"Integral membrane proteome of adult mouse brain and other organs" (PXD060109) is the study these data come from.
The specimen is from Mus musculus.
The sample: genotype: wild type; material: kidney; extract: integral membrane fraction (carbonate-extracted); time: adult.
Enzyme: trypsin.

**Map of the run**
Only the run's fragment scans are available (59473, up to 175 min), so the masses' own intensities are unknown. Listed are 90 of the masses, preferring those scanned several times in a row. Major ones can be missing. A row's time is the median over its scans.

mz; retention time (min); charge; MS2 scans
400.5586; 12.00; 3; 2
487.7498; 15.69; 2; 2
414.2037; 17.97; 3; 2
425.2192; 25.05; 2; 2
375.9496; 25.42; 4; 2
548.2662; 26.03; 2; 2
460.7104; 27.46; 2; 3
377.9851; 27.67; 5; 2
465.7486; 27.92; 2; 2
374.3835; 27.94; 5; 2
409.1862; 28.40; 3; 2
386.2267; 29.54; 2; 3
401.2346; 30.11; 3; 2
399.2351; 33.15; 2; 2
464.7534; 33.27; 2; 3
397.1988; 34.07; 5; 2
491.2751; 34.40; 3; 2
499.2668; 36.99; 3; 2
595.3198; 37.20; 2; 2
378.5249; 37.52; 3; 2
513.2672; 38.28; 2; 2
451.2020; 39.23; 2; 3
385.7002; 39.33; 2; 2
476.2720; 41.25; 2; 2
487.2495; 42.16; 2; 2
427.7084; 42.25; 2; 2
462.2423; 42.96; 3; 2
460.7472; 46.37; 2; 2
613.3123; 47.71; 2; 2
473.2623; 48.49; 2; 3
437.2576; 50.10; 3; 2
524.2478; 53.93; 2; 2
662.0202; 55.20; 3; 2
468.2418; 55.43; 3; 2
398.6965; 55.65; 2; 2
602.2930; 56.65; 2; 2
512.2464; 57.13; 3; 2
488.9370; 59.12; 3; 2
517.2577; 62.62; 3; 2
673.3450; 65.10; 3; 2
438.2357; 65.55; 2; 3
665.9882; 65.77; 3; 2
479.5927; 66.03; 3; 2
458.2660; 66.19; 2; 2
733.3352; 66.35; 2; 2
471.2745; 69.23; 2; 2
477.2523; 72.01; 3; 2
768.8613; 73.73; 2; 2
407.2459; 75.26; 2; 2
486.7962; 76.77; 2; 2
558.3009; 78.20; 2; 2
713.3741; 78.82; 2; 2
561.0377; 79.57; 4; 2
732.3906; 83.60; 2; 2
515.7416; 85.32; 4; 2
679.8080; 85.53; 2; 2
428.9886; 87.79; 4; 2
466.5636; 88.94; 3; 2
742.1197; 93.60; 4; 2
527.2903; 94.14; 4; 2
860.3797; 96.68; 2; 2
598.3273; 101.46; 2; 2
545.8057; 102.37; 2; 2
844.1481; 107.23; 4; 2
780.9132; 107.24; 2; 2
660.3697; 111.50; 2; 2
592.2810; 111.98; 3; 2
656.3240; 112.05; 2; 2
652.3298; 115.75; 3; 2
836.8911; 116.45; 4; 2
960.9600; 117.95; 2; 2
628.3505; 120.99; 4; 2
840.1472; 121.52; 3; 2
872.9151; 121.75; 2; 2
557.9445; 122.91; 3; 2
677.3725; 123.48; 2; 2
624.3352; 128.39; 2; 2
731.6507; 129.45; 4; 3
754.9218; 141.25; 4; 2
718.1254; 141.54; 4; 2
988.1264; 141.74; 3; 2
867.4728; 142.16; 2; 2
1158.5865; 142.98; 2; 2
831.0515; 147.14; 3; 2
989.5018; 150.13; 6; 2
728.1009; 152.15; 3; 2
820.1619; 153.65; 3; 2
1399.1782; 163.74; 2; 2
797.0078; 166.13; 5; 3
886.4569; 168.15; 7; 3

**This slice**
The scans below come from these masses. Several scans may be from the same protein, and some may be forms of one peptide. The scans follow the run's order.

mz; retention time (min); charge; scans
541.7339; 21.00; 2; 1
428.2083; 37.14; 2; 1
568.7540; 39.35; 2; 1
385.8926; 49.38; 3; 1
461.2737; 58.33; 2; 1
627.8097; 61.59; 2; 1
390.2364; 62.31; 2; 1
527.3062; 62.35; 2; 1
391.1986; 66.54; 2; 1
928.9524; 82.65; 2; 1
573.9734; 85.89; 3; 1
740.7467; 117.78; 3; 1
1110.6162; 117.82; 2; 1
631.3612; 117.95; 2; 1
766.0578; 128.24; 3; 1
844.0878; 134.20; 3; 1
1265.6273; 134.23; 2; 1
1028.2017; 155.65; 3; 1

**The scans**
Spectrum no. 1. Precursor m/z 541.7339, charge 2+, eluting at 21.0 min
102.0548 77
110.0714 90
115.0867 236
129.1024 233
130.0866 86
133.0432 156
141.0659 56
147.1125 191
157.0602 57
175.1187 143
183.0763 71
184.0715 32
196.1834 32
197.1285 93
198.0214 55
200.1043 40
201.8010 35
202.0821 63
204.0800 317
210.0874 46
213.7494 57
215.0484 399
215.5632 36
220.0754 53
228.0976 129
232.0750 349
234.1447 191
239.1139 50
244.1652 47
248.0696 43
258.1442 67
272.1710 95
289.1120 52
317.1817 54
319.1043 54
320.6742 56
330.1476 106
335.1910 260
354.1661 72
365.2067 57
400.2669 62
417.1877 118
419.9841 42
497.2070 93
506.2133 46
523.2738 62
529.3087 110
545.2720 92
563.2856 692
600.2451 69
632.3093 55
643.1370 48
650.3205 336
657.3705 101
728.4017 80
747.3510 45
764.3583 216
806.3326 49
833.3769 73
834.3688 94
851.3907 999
Peak identities: y1 (147.1125), y2 (234.1447), y3 (335.1910), y5 (563.2856), y6 (650.3205), y7 (764.3583), y8 (851.3907), y9^2 (506.2133), b2 (232.0750), b3 (319.1043), y1-18 (129.1024), y1-17 (130.0866), y3-18 (317.1817), y5-18 (545.2720), y6-18 (632.3093), y8-18 (833.3769), y8-17 (834.3688), y8-18^2 (417.1877), y9-18^2 (497.2070), a2 (204.0800), internal SN-18 (184.0715), internal SN (202.0821), internal C(cam)S-28 (220.0754), internal C(cam)S (248.0696), internal SNS (289.1120), internal PMT (330.1476), imm C(cam) (133.0432)
Top candidate: AC(cam)SNSPMTSK - 99%

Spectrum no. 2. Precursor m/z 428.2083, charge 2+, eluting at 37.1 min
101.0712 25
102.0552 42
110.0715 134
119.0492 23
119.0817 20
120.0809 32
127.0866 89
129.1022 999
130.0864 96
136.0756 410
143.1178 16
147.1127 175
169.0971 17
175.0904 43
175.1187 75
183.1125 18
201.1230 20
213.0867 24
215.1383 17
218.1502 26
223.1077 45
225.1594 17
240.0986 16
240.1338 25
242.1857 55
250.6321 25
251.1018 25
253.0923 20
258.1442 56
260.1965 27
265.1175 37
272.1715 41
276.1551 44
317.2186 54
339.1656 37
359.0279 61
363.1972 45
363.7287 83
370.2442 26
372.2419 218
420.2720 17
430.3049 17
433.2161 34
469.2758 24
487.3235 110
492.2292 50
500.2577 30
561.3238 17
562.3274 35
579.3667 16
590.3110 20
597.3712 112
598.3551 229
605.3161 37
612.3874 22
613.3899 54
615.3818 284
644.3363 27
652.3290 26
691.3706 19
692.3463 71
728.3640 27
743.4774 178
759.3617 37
Peak identities: y1 (147.1127), y2 (276.1551), y4 (492.2292), y5 (605.3161), y6 (692.3463), b2 (251.1018), y1-18 (129.1022), y1-17 (130.0864), y2-18 (258.1442), a2 (223.1077), imm E (102.0552), imm Y (136.0756)
Top candidate: YSISEEK - 99%

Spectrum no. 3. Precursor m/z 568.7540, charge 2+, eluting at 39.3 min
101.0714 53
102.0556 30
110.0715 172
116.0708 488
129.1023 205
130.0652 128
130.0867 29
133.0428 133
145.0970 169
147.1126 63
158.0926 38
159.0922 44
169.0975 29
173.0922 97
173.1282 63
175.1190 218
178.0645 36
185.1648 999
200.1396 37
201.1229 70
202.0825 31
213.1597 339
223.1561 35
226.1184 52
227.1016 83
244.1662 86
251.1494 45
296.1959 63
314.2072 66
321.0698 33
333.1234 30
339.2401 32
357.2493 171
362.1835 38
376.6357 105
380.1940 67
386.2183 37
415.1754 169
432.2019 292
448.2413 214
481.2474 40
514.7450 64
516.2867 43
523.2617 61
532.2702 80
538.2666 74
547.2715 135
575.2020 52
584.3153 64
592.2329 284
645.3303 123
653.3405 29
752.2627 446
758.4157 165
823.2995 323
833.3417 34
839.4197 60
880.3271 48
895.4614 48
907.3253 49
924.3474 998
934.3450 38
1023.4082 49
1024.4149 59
Peak identities: y1 (175.1190), y3 (432.2019), y4 (592.2329), y5 (752.2627), y5^2 (376.6357), y6 (823.2995), y7 (924.3474), y8 (1023.4082), b2 (213.1597), b3 (314.2072), y1-17 (158.0926), y3-17 (415.1754), y4-17 (575.2020), y7-17 (907.3253), b3-18 (296.1959), a2 (185.1648), internal TA-28 (145.0970), internal TA (173.0922), internal VT-28 (173.1282), internal VT (201.1229), internal C(cam)C(cam) (321.0698), internal TAC(cam) (333.1234), imm C(cam) (133.0428), y8 M+1 (1024.4149)
Top candidate: LVTAC(cam)C(cam)PC(cam)R - 99%

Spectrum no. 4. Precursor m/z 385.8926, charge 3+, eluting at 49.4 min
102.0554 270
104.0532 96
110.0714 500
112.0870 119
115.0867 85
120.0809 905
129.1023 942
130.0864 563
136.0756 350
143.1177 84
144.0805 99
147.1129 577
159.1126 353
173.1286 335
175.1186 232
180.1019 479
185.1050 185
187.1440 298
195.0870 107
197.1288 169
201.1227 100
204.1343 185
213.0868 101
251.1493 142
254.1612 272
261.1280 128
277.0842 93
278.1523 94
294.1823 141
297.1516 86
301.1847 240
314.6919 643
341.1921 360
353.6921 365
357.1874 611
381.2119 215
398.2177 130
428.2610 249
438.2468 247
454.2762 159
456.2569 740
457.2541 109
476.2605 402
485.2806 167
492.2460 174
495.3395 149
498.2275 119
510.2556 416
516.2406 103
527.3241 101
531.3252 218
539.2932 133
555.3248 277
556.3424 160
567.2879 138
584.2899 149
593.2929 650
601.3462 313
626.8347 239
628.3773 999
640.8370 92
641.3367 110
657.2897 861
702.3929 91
Peak identities: y1 (147.1129), y2 (204.1343), y3 (341.1921), y4 (454.2762), y5 (601.3462), b3 (357.1874), b4 (456.2569), b5 (555.3248), b6 (702.3929), y1-18 (129.1023), y1-17 (130.0864), b4-18 (438.2468), a4 (428.2610), internal FLH (398.2177), imm E (102.0554), imm H (110.0714), imm R-17 (112.0870), imm F (120.0809)
Top candidate: RAEVVFLHGK - 99%

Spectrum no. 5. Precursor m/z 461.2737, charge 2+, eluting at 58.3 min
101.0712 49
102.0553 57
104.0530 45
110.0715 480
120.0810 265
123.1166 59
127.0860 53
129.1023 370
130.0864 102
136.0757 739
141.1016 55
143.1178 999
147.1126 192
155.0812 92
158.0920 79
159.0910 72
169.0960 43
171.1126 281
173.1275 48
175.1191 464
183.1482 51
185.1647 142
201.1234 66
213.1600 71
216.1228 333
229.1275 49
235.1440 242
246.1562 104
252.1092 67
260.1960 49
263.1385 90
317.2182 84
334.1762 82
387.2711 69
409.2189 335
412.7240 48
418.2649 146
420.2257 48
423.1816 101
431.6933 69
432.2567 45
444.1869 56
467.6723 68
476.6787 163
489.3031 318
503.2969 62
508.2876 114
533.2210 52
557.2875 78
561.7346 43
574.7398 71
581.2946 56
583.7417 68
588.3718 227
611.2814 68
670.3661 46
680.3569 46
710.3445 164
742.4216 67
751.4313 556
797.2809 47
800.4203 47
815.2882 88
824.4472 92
Peak identities: y1 (147.1126), y2 (260.1960), y3 (317.2182), y4 (418.2649), y5 (489.3031), y6 (588.3718), y7 (751.4313), b2 (171.1126), b3 (334.1762), y1-18 (129.1023), y1-17 (130.0864), y4-17^2 (201.1234), a2 (143.1178), internal VY-28 (235.1440), internal VY (263.1385), imm Y (136.0757)
Top candidate: AVYVATGLK - 99%

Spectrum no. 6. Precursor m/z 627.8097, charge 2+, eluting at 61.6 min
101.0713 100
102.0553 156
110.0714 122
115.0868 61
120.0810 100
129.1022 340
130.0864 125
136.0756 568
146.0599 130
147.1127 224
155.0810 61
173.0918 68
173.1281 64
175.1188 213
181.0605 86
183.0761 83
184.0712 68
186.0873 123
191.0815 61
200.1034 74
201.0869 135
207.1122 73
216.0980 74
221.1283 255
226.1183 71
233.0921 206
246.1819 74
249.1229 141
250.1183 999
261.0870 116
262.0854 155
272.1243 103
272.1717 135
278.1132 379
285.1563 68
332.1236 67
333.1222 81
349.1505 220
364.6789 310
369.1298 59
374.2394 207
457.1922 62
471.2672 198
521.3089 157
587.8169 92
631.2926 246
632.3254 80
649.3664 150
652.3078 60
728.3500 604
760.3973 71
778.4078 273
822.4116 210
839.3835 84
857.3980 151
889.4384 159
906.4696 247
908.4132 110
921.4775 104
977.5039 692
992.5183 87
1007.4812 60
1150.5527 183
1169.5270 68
Peak identities: y1 (147.1127), y2 (246.1819), y4 (374.2394), y5 (521.3089), y6 (649.3664), y7 (778.4078), y8 (906.4696), y9 (977.5039), b2 (278.1132), b3 (349.1505), y1-18 (129.1022), y1-17 (130.0864), y7-18 (760.3973), y8-17 (889.4384), b2-17 (261.0870), b3-17 (332.1236), a2 (250.1183), internal AQ (200.1034), imm Q (101.0713), imm E (102.0553), imm F (120.0810), imm Y (136.0756)
Top candidate: NYAQEQFGAVK - 99%

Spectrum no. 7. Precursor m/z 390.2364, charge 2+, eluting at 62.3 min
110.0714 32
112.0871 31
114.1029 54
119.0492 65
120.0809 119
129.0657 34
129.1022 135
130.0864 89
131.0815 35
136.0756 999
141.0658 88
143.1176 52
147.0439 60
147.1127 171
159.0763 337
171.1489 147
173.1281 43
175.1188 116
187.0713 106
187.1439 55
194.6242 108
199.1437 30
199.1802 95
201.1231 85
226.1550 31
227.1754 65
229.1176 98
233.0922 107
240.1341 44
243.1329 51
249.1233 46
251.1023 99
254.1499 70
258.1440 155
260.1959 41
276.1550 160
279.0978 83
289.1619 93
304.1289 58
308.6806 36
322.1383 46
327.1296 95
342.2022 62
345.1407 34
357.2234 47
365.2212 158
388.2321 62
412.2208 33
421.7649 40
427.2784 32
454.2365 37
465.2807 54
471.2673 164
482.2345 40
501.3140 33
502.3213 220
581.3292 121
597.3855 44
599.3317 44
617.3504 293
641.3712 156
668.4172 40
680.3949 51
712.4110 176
Peak identities: y1 (147.1127), y2 (260.1959), y5 (581.3292), y6 (680.3949), b2 (199.1437), y1-18 (129.1022), y1-17 (130.0864), a2 (171.1489), imm F (120.0809)
Top candidate: VVSSFLK - 80% / VVVTAYK - 5%
The fragments do not clearly separate these candidates.

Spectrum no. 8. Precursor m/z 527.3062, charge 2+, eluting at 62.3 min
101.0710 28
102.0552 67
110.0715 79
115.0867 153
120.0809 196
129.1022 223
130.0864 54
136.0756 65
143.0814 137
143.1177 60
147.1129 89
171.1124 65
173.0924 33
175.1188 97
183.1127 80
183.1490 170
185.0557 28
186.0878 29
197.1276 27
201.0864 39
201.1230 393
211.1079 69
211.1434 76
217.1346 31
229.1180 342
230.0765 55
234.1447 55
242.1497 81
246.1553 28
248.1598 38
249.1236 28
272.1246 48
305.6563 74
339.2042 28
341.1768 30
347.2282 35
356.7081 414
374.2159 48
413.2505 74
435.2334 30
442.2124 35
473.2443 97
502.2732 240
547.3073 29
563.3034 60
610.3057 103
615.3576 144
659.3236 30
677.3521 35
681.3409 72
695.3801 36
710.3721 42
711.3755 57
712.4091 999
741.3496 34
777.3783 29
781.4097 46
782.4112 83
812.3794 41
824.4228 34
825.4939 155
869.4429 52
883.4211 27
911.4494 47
Peak identities: y1 (175.1188), y2 (246.1553), y3 (374.2159), y4 (502.2732), y5 (615.3576), y6 (712.4091), y6^2 (356.7081), y7 (825.4939), y7^2 (413.2505), b2 (229.1180), y6-17 (695.3801), b2-18 (211.1079), a1 (102.0552), a2 (201.1230), internal LP-28 (183.1490), internal LP (211.1434), internal IQ (242.1497), internal PIQ (339.2042), imm Q (101.0710)
Top candidate: EVLPIQQAR - 99%
Likely also present: AAEAFSELSK (2+, m/z 526.77): b2 (143.0814), y1 (147.1129), y2 (234.1447), b3 (272.1246), y3 (347.2282), y5 (563.3034), y6 (710.3721), y7 (781.4097)

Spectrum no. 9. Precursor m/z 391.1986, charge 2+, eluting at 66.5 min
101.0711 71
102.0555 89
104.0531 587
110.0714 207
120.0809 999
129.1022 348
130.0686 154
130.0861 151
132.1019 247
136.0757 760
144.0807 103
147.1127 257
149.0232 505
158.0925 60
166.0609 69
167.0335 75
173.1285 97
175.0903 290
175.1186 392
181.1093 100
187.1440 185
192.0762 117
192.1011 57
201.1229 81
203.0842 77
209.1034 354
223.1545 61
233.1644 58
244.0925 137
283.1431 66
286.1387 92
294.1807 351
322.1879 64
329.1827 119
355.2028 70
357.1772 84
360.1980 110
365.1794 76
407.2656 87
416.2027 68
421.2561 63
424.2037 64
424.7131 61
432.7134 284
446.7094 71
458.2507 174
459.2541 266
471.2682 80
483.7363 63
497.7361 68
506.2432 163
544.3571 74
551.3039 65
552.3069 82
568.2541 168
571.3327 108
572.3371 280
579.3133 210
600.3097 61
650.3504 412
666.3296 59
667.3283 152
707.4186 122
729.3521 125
Peak identities: y1 (147.1127), y2 (294.1807), y3 (407.2656), y5 (579.3133), y6 (650.3504), b2 (203.0842), y1-18 (129.1022), y1-17 (130.0861), a2 (175.0903), internal AGD (244.0925), internal GDI (286.1387), internal AGDI (357.1772), imm M (104.0531), imm F (120.0809)
Top candidate: MAGDIFK - 85%

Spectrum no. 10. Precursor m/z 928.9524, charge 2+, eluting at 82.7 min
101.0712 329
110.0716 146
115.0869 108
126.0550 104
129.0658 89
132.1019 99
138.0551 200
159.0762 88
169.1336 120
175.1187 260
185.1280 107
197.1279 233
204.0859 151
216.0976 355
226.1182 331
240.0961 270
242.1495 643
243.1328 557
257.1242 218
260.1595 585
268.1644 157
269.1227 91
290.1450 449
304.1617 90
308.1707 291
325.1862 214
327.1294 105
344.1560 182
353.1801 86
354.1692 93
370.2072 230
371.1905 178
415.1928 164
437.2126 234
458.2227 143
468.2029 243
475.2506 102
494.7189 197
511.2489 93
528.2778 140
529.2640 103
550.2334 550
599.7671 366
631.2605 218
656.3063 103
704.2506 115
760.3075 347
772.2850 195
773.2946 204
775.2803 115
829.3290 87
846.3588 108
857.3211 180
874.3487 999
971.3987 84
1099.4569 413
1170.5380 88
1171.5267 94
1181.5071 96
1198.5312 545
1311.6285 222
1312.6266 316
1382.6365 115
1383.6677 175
Peak identities: y1 (132.1019), y2 (260.1595), y4 (475.2506), b3 (308.1707), b4 (468.2029), b5 (631.2605), b6 (760.3075), b7 (874.3487), b8 (971.3987), b9 (1099.4569), b9^2 (550.2334), b10 (1198.5312), b10^2 (599.7671), b11 (1311.6285), b11^2 (656.3063), b12 (1382.6365), y2-18 (242.1495), y2-17 (243.1328), y3-18 (370.2072), y3-17 (371.1905), y4-17 (458.2227), y5-18 (528.2778), y5-17 (529.2640), b7-17 (857.3211), b10-17 (1181.5071), a7 (846.3588), a10 (1170.5380), internal AS (159.0762), internal IA (185.1280), internal SQ (216.0976), internal PQ (226.1182), internal QQ (257.1242), internal PQV (325.1862), internal SQQ (344.1560), internal ASQQ (415.1928), imm Q (101.0712), imm H (110.0716), b11 M+1 (1312.6266)
Top candidate: VAHC(cam)YENPQVIASQQL - 99%

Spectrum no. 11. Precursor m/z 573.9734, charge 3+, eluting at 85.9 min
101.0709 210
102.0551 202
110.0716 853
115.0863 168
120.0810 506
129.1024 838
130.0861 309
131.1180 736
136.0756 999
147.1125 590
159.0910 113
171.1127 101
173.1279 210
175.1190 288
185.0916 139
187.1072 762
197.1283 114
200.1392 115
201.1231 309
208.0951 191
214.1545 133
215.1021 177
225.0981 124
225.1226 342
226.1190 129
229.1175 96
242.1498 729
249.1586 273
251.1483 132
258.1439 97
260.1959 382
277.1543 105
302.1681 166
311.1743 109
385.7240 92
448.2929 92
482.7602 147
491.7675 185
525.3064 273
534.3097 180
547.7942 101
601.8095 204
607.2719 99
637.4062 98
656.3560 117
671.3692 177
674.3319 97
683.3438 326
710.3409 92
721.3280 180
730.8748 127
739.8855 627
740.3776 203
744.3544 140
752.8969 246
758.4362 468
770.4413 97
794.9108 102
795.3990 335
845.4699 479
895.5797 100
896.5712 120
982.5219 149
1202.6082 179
Peak identities: y1 (147.1125), y2 (260.1959), y7 (758.4362), y8 (845.4699), y9 (982.5219), y9^2 (491.7675), y11 (1202.6082), y11^2 (601.8095), y12^2 (683.3438), y13^2 (739.8855), b2 (242.1498), y1-18 (129.1024), y1-17 (130.0861), y9-18^2 (482.7602), y12-18^2 (674.3319), y14-18^2 (794.9108), y14-17^2 (795.3990), b2-17 (225.1226), a2 (214.1545), internal SP (185.0916), internal SV (187.1072), internal HS (225.0981), internal LY-28 (249.1586), internal LY (277.1543), imm Q (101.0709), imm H (110.0716), imm Y (136.0756)
Top candidate: LQLYGYHSPTNSVLK - 99%

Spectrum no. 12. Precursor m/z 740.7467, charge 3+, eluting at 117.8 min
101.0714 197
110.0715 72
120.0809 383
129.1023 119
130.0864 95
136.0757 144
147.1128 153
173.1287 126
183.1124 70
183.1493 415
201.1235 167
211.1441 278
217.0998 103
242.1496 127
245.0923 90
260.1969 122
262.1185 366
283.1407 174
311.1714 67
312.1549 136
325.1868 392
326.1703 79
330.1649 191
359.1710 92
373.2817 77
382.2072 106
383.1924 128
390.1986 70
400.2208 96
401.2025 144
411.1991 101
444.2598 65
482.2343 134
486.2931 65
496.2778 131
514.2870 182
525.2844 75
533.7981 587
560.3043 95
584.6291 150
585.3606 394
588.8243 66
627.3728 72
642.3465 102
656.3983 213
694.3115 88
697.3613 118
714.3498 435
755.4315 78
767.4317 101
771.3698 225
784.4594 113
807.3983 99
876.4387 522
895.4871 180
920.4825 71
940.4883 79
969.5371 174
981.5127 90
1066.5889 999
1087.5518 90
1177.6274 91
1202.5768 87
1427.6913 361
Peak identities: y1 (147.1128), y2 (260.1969), y3 (373.2817), y5 (585.3606), y6 (656.3983), y7 (784.4594), y9 (969.5371), y10 (1066.5889), y10^2 (533.7981), b2 (201.1235), b3 (330.1649), b5 (514.2870), b6 (627.3728), b8 (755.4315), y1-18 (129.1023), y1-17 (130.0864), y7-17 (767.4317), y10-17^2 (525.2844), y11-17 (1177.6274), y11-18^2 (588.8243), b2-18 (183.1124), b3-18 (312.1549), b5-18 (496.2778), b10-18 (895.4871), a2 (173.1287), a5 (486.2931), internal LQ (242.1496), internal QPG (283.1407), internal PDI (326.1703), internal ASLQ (400.2208), internal SELA (401.2025), internal QPGQ (411.1991), internal PGQQA (482.2343), imm Q (101.0714)
Top candidate: LSELALGAASLQPGQQAPDILK - 95%
Likely also present: FNPLPLNPQDFSGVHGINEK (3+, m/z 741.71): b2 (262.1185), b3 (359.1710), y3 (390.1986), y5 (560.3043), y6 (697.3613), y9 (940.4883), y10 (1087.5518), y11 (1202.5768), b13 (1427.6913)

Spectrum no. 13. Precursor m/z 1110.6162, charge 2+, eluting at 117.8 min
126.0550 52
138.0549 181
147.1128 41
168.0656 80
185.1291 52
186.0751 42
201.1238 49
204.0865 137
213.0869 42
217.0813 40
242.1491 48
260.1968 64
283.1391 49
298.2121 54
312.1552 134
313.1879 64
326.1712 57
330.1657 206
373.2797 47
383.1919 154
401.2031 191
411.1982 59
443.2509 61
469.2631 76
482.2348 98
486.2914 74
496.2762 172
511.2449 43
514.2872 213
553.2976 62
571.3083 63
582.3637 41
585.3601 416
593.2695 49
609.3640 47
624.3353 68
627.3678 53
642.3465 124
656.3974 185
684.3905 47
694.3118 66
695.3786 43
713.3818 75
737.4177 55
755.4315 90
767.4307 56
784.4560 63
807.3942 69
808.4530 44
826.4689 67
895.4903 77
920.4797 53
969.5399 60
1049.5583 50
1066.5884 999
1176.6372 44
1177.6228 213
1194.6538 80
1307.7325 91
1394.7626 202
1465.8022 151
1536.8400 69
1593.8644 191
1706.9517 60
The same neutral mass as scan 12, at another charge and at about the same time. Shared peaks include scan 12's y1, y2, y3, y5, y6, y7, y9 and y10.
Peak identities: y1 (147.1128), y2 (260.1968), y3 (373.2797), y5 (585.3601), y6 (656.3974), y7 (784.4560), y9 (969.5399), y10 (1066.5884), y11 (1194.6538), y12 (1307.7325), y13 (1394.7626), y14 (1465.8022), y15 (1536.8400), y16 (1593.8644), y17 (1706.9517), b2 (201.1238), b3 (330.1657), b4 (443.2509), b5 (514.2872), b6 (627.3678), b7 (684.3905), b8 (755.4315), b9 (826.4689), y7-17 (767.4307), y10-17 (1049.5583), y11-18 (1176.6372), y11-17 (1177.6228), b3-18 (312.1552), b5-18 (496.2762), b6-18 (609.3640), b8-18 (737.4177), b9-18 (808.4530), b10-18 (895.4903), a5 (486.2914), internal LA (185.1291), internal PD (213.0869), internal SE (217.0813), internal LQ (242.1491), internal QPG (283.1391), internal LAL (298.2121), internal ALGA (313.1879), internal PDI (326.1712), internal SELA (401.2031), internal QPGQ (411.1982), internal PGQQA (482.2348)
Top candidate: LSELALGAASLQPGQQAPDILK - 99%

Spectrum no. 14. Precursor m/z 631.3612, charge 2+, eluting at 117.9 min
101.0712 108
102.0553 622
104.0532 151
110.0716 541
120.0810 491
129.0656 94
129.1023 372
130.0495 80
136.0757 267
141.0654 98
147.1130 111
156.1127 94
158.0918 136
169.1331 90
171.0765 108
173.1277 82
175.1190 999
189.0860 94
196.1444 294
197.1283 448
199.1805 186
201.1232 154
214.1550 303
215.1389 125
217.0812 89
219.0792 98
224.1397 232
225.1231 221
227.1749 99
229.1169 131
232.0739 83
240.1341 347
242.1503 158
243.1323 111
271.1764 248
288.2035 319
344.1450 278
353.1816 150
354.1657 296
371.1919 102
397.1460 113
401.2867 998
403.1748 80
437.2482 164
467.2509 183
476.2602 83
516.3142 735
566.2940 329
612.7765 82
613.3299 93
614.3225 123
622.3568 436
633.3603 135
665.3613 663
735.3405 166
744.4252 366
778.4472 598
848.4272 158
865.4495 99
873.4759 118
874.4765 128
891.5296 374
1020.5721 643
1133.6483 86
Peak identities: y1 (175.1190), y3 (437.2482), y4 (566.2940), y5 (665.3613), y6 (778.4472), y7 (891.5296), y8 (1020.5721), y9 (1133.6483), b2 (242.1503), b3 (371.1919), y1-17 (158.0918), b2-18 (224.1397), b2-17 (225.1231), b3-18 (353.1816), b3-17 (354.1657), b4-17 (467.2509), a1 (101.0712), a2 (214.1550), p-18^2 (622.3568), internal LL-28 (199.1805), internal VE-28 (201.1232), internal LE-28 (215.1389), internal LL (227.1749), internal VE (229.1169), internal LE (243.1323), imm E (102.0553), imm Y (136.0757)
Top candidate: QLELLVEYVR - 99%

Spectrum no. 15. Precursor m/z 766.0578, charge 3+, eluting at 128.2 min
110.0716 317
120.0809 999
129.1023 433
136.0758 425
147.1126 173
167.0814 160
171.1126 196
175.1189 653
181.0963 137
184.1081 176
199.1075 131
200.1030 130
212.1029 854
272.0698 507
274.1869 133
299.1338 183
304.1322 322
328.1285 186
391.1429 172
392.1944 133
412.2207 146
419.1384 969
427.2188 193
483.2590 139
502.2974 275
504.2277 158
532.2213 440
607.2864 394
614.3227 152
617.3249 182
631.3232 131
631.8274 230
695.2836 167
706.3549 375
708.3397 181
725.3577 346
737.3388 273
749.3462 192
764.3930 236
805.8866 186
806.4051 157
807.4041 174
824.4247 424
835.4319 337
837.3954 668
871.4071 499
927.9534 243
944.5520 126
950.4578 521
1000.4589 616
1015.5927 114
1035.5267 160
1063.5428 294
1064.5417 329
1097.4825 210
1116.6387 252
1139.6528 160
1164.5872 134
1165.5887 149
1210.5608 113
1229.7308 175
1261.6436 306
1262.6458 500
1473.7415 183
Peak identities: y1 (175.1189), y4 (502.2974), y5 (617.3249), y6 (764.3930), y7 (835.4319), y8 (950.4578), y9 (1063.5428), y10 (1164.5872), y11 (1261.6436), y11^2 (631.3232), b2 (212.1029), b3 (299.1338), b4 (412.2207), b5 (483.2590), b8 (725.3577), b9 (824.4247), b11 (1035.5267), b9-17 (807.4041), a2 (184.1081), internal PTLD (427.2188), imm F (120.0809), y9 M+1 (1064.5417), y10 M+1 (1165.5887)
Top candidate: PNSLAGGQVPNPTLDAFDLVDR - 99%

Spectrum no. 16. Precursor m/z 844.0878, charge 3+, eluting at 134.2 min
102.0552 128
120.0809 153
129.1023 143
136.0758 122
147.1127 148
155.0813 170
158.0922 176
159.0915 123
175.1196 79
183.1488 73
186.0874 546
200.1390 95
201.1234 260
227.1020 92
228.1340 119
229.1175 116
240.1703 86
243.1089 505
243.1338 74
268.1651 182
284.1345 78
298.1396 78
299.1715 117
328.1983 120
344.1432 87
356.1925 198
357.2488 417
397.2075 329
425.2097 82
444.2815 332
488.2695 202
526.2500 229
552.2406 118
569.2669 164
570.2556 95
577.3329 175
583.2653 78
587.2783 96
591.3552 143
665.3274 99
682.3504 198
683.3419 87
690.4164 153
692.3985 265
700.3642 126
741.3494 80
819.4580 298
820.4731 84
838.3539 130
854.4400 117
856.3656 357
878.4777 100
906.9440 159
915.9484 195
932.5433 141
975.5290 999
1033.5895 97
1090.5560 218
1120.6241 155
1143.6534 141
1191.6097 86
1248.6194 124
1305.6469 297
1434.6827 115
Peak identities: y1 (147.1127), y3 (357.2488), y4 (444.2815), y5 (591.3552), y6 (692.3985), y7 (878.4777), y8 (975.5290), y8^2 (488.2695), y9 (1090.5560), y10 (1191.6097), y11 (1248.6194), y12 (1305.6469), y13 (1434.6827), y17^2 (915.9484), b2 (186.0874), b3 (243.1089), b4 (356.1925), b7 (587.2783), b8 (700.3642), b10 (854.4400), y1-18 (129.1023), y17-18^2 (906.9440), b5-18 (425.2097), b7-18 (569.2669), b7-17 (570.2556), b8-18 (682.3504), b8-17 (683.3419), a2 (158.0922), a4 (328.1983), internal PG (155.0813), internal IS (201.1234), internal LE (243.1338), internal IPG (268.1651), internal PGLE (397.2075), internal PGLEE (526.2500), imm E (102.0552), imm F (120.0809), imm W (159.0915)
Top candidate: NAGISGSIPGLEEGGTDPWTFSPLK - 99%

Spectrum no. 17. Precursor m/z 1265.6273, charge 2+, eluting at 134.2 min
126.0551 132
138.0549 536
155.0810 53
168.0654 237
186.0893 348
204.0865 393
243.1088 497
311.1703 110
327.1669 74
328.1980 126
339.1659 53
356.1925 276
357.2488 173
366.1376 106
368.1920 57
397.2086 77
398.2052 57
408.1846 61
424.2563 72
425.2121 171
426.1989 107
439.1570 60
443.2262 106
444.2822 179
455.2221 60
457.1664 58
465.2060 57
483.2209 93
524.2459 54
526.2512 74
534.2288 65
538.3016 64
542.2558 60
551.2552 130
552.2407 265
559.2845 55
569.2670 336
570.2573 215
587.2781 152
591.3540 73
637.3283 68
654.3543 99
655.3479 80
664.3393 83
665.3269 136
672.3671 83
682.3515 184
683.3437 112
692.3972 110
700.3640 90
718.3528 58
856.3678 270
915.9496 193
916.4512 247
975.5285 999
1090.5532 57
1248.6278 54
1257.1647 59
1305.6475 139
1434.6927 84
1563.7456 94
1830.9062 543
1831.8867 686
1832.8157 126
The same neutral mass as scan 16, at another charge and at about the same time. Shared peaks include scan 16's y5, y6, y8, y9, y11, y12, y13 and y17^2.
Peak identities: y3 (357.2488), y4 (444.2822), y5 (591.3540), y6 (692.3972), y8 (975.5285), y9 (1090.5532), y11 (1248.6278), y12 (1305.6475), y13 (1434.6927), y14 (1563.7456), y17 (1830.9062), y17^2 (915.9496), b2 (186.0893), b3 (243.1088), b4 (356.1925), b5 (443.2262), b7 (587.2781), b8 (700.3640), b4-17 (339.1659), b5-18 (425.2121), b5-17 (426.1989), b6-17 (483.2209), b7-18 (569.2670), b7-17 (570.2573), b8-18 (682.3515), b8-17 (683.3437), a4 (328.1980), a7 (559.2845), a8 (672.3671), internal PG (155.0810), internal PGLE (397.2086), internal PGLEE (526.2512), y17^2 M+1 (916.4512)
Top candidate: NAGISGSIPGLEEGGTDPWTFSPLK - 99%

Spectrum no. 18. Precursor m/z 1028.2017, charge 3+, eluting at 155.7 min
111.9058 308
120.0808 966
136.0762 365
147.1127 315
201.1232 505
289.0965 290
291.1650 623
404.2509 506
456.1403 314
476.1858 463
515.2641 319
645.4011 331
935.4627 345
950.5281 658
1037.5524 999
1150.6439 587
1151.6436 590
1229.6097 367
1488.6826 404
Peak identities: y1 (147.1127), y3 (291.1650), y4 (404.2509), y6 (645.4011), y9 (950.5281), y10 (1037.5524), y11 (1150.6439), b3 (289.0965), b5 (515.2641), b9 (935.4627), b11 (1229.6097), internal SL (201.1232), imm F (120.0808), imm Y (136.0762), y11 M+1 (1151.6436)
Top candidate: AC(cam)GLLGSLYFFIC(cam)SLDILSSAFQLLGSK picked at isotope +2 - 90%

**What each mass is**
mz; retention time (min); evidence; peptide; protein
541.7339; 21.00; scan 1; AC(cam)SNSPMTSK; Slc34a3
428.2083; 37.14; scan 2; YSISEEK; Micu3
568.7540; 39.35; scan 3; LVTAC(cam)C(cam)PC(cam)R; Slc34a3
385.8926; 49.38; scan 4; RAEVVFLHGK; Abhd14a
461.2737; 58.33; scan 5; AVYVATGLK; Micu3
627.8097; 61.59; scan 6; NYAQEQFGAVK; Abhd14a
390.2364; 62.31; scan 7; VVSSFLK (uncertain); Slc34a3, if the peptide is right
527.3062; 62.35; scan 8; EVLPIQQAR; Abhd14a
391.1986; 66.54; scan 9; MAGDIFK; Slc34a3
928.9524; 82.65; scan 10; VAHC(cam)YENPQVIASQQL; Slc34a3
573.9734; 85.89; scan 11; LQLYGYHSPTNSVLK; Micu3
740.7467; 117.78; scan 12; LSELALGAASLQPGQQAPDILK; Slc34a3
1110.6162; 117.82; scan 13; LSELALGAASLQPGQQAPDILK; Slc34a3
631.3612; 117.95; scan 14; QLELLVEYVR; Uqcc1
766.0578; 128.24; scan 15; PNSLAGGQVPNPTLDAFDLVDR; Slc34a3
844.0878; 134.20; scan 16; NAGISGSIPGLEEGGTDPWTFSPLK; Slc34a3
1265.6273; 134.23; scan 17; NAGISGSIPGLEEGGTDPWTFSPLK; Slc34a3
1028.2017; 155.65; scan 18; AC(cam)GLLGSLYFFIC(cam)SLDILSSAFQLLGSK picked at isotope +2; Slc34a3

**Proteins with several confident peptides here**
- Scans 1, 3, 9, 10, 12, 13, 15, 16, 17 and 18: 8 peptides of Sodium-dependent phosphate transport protein 2C (Slc34a3, Q80SU6). These scans cover residues 2-23, 27-51, 75-109, 218-239 and 567-601 of its 601 residues. Scan 7 may belong here too.
- Scans 2, 5 and 11: 3 peptides of Calcium uptake protein 3, mitochondrial (Micu3, Q9CTY5). These scans cover residues 278-292, 406-412 and 454-462 of its 523 residues.
- Scans 4, 6 and 8: 3 peptides of Protein ABHD14A (Abhd14a, E9PW22). These scans cover residues 56-74 and 190-200 of its 260 residues.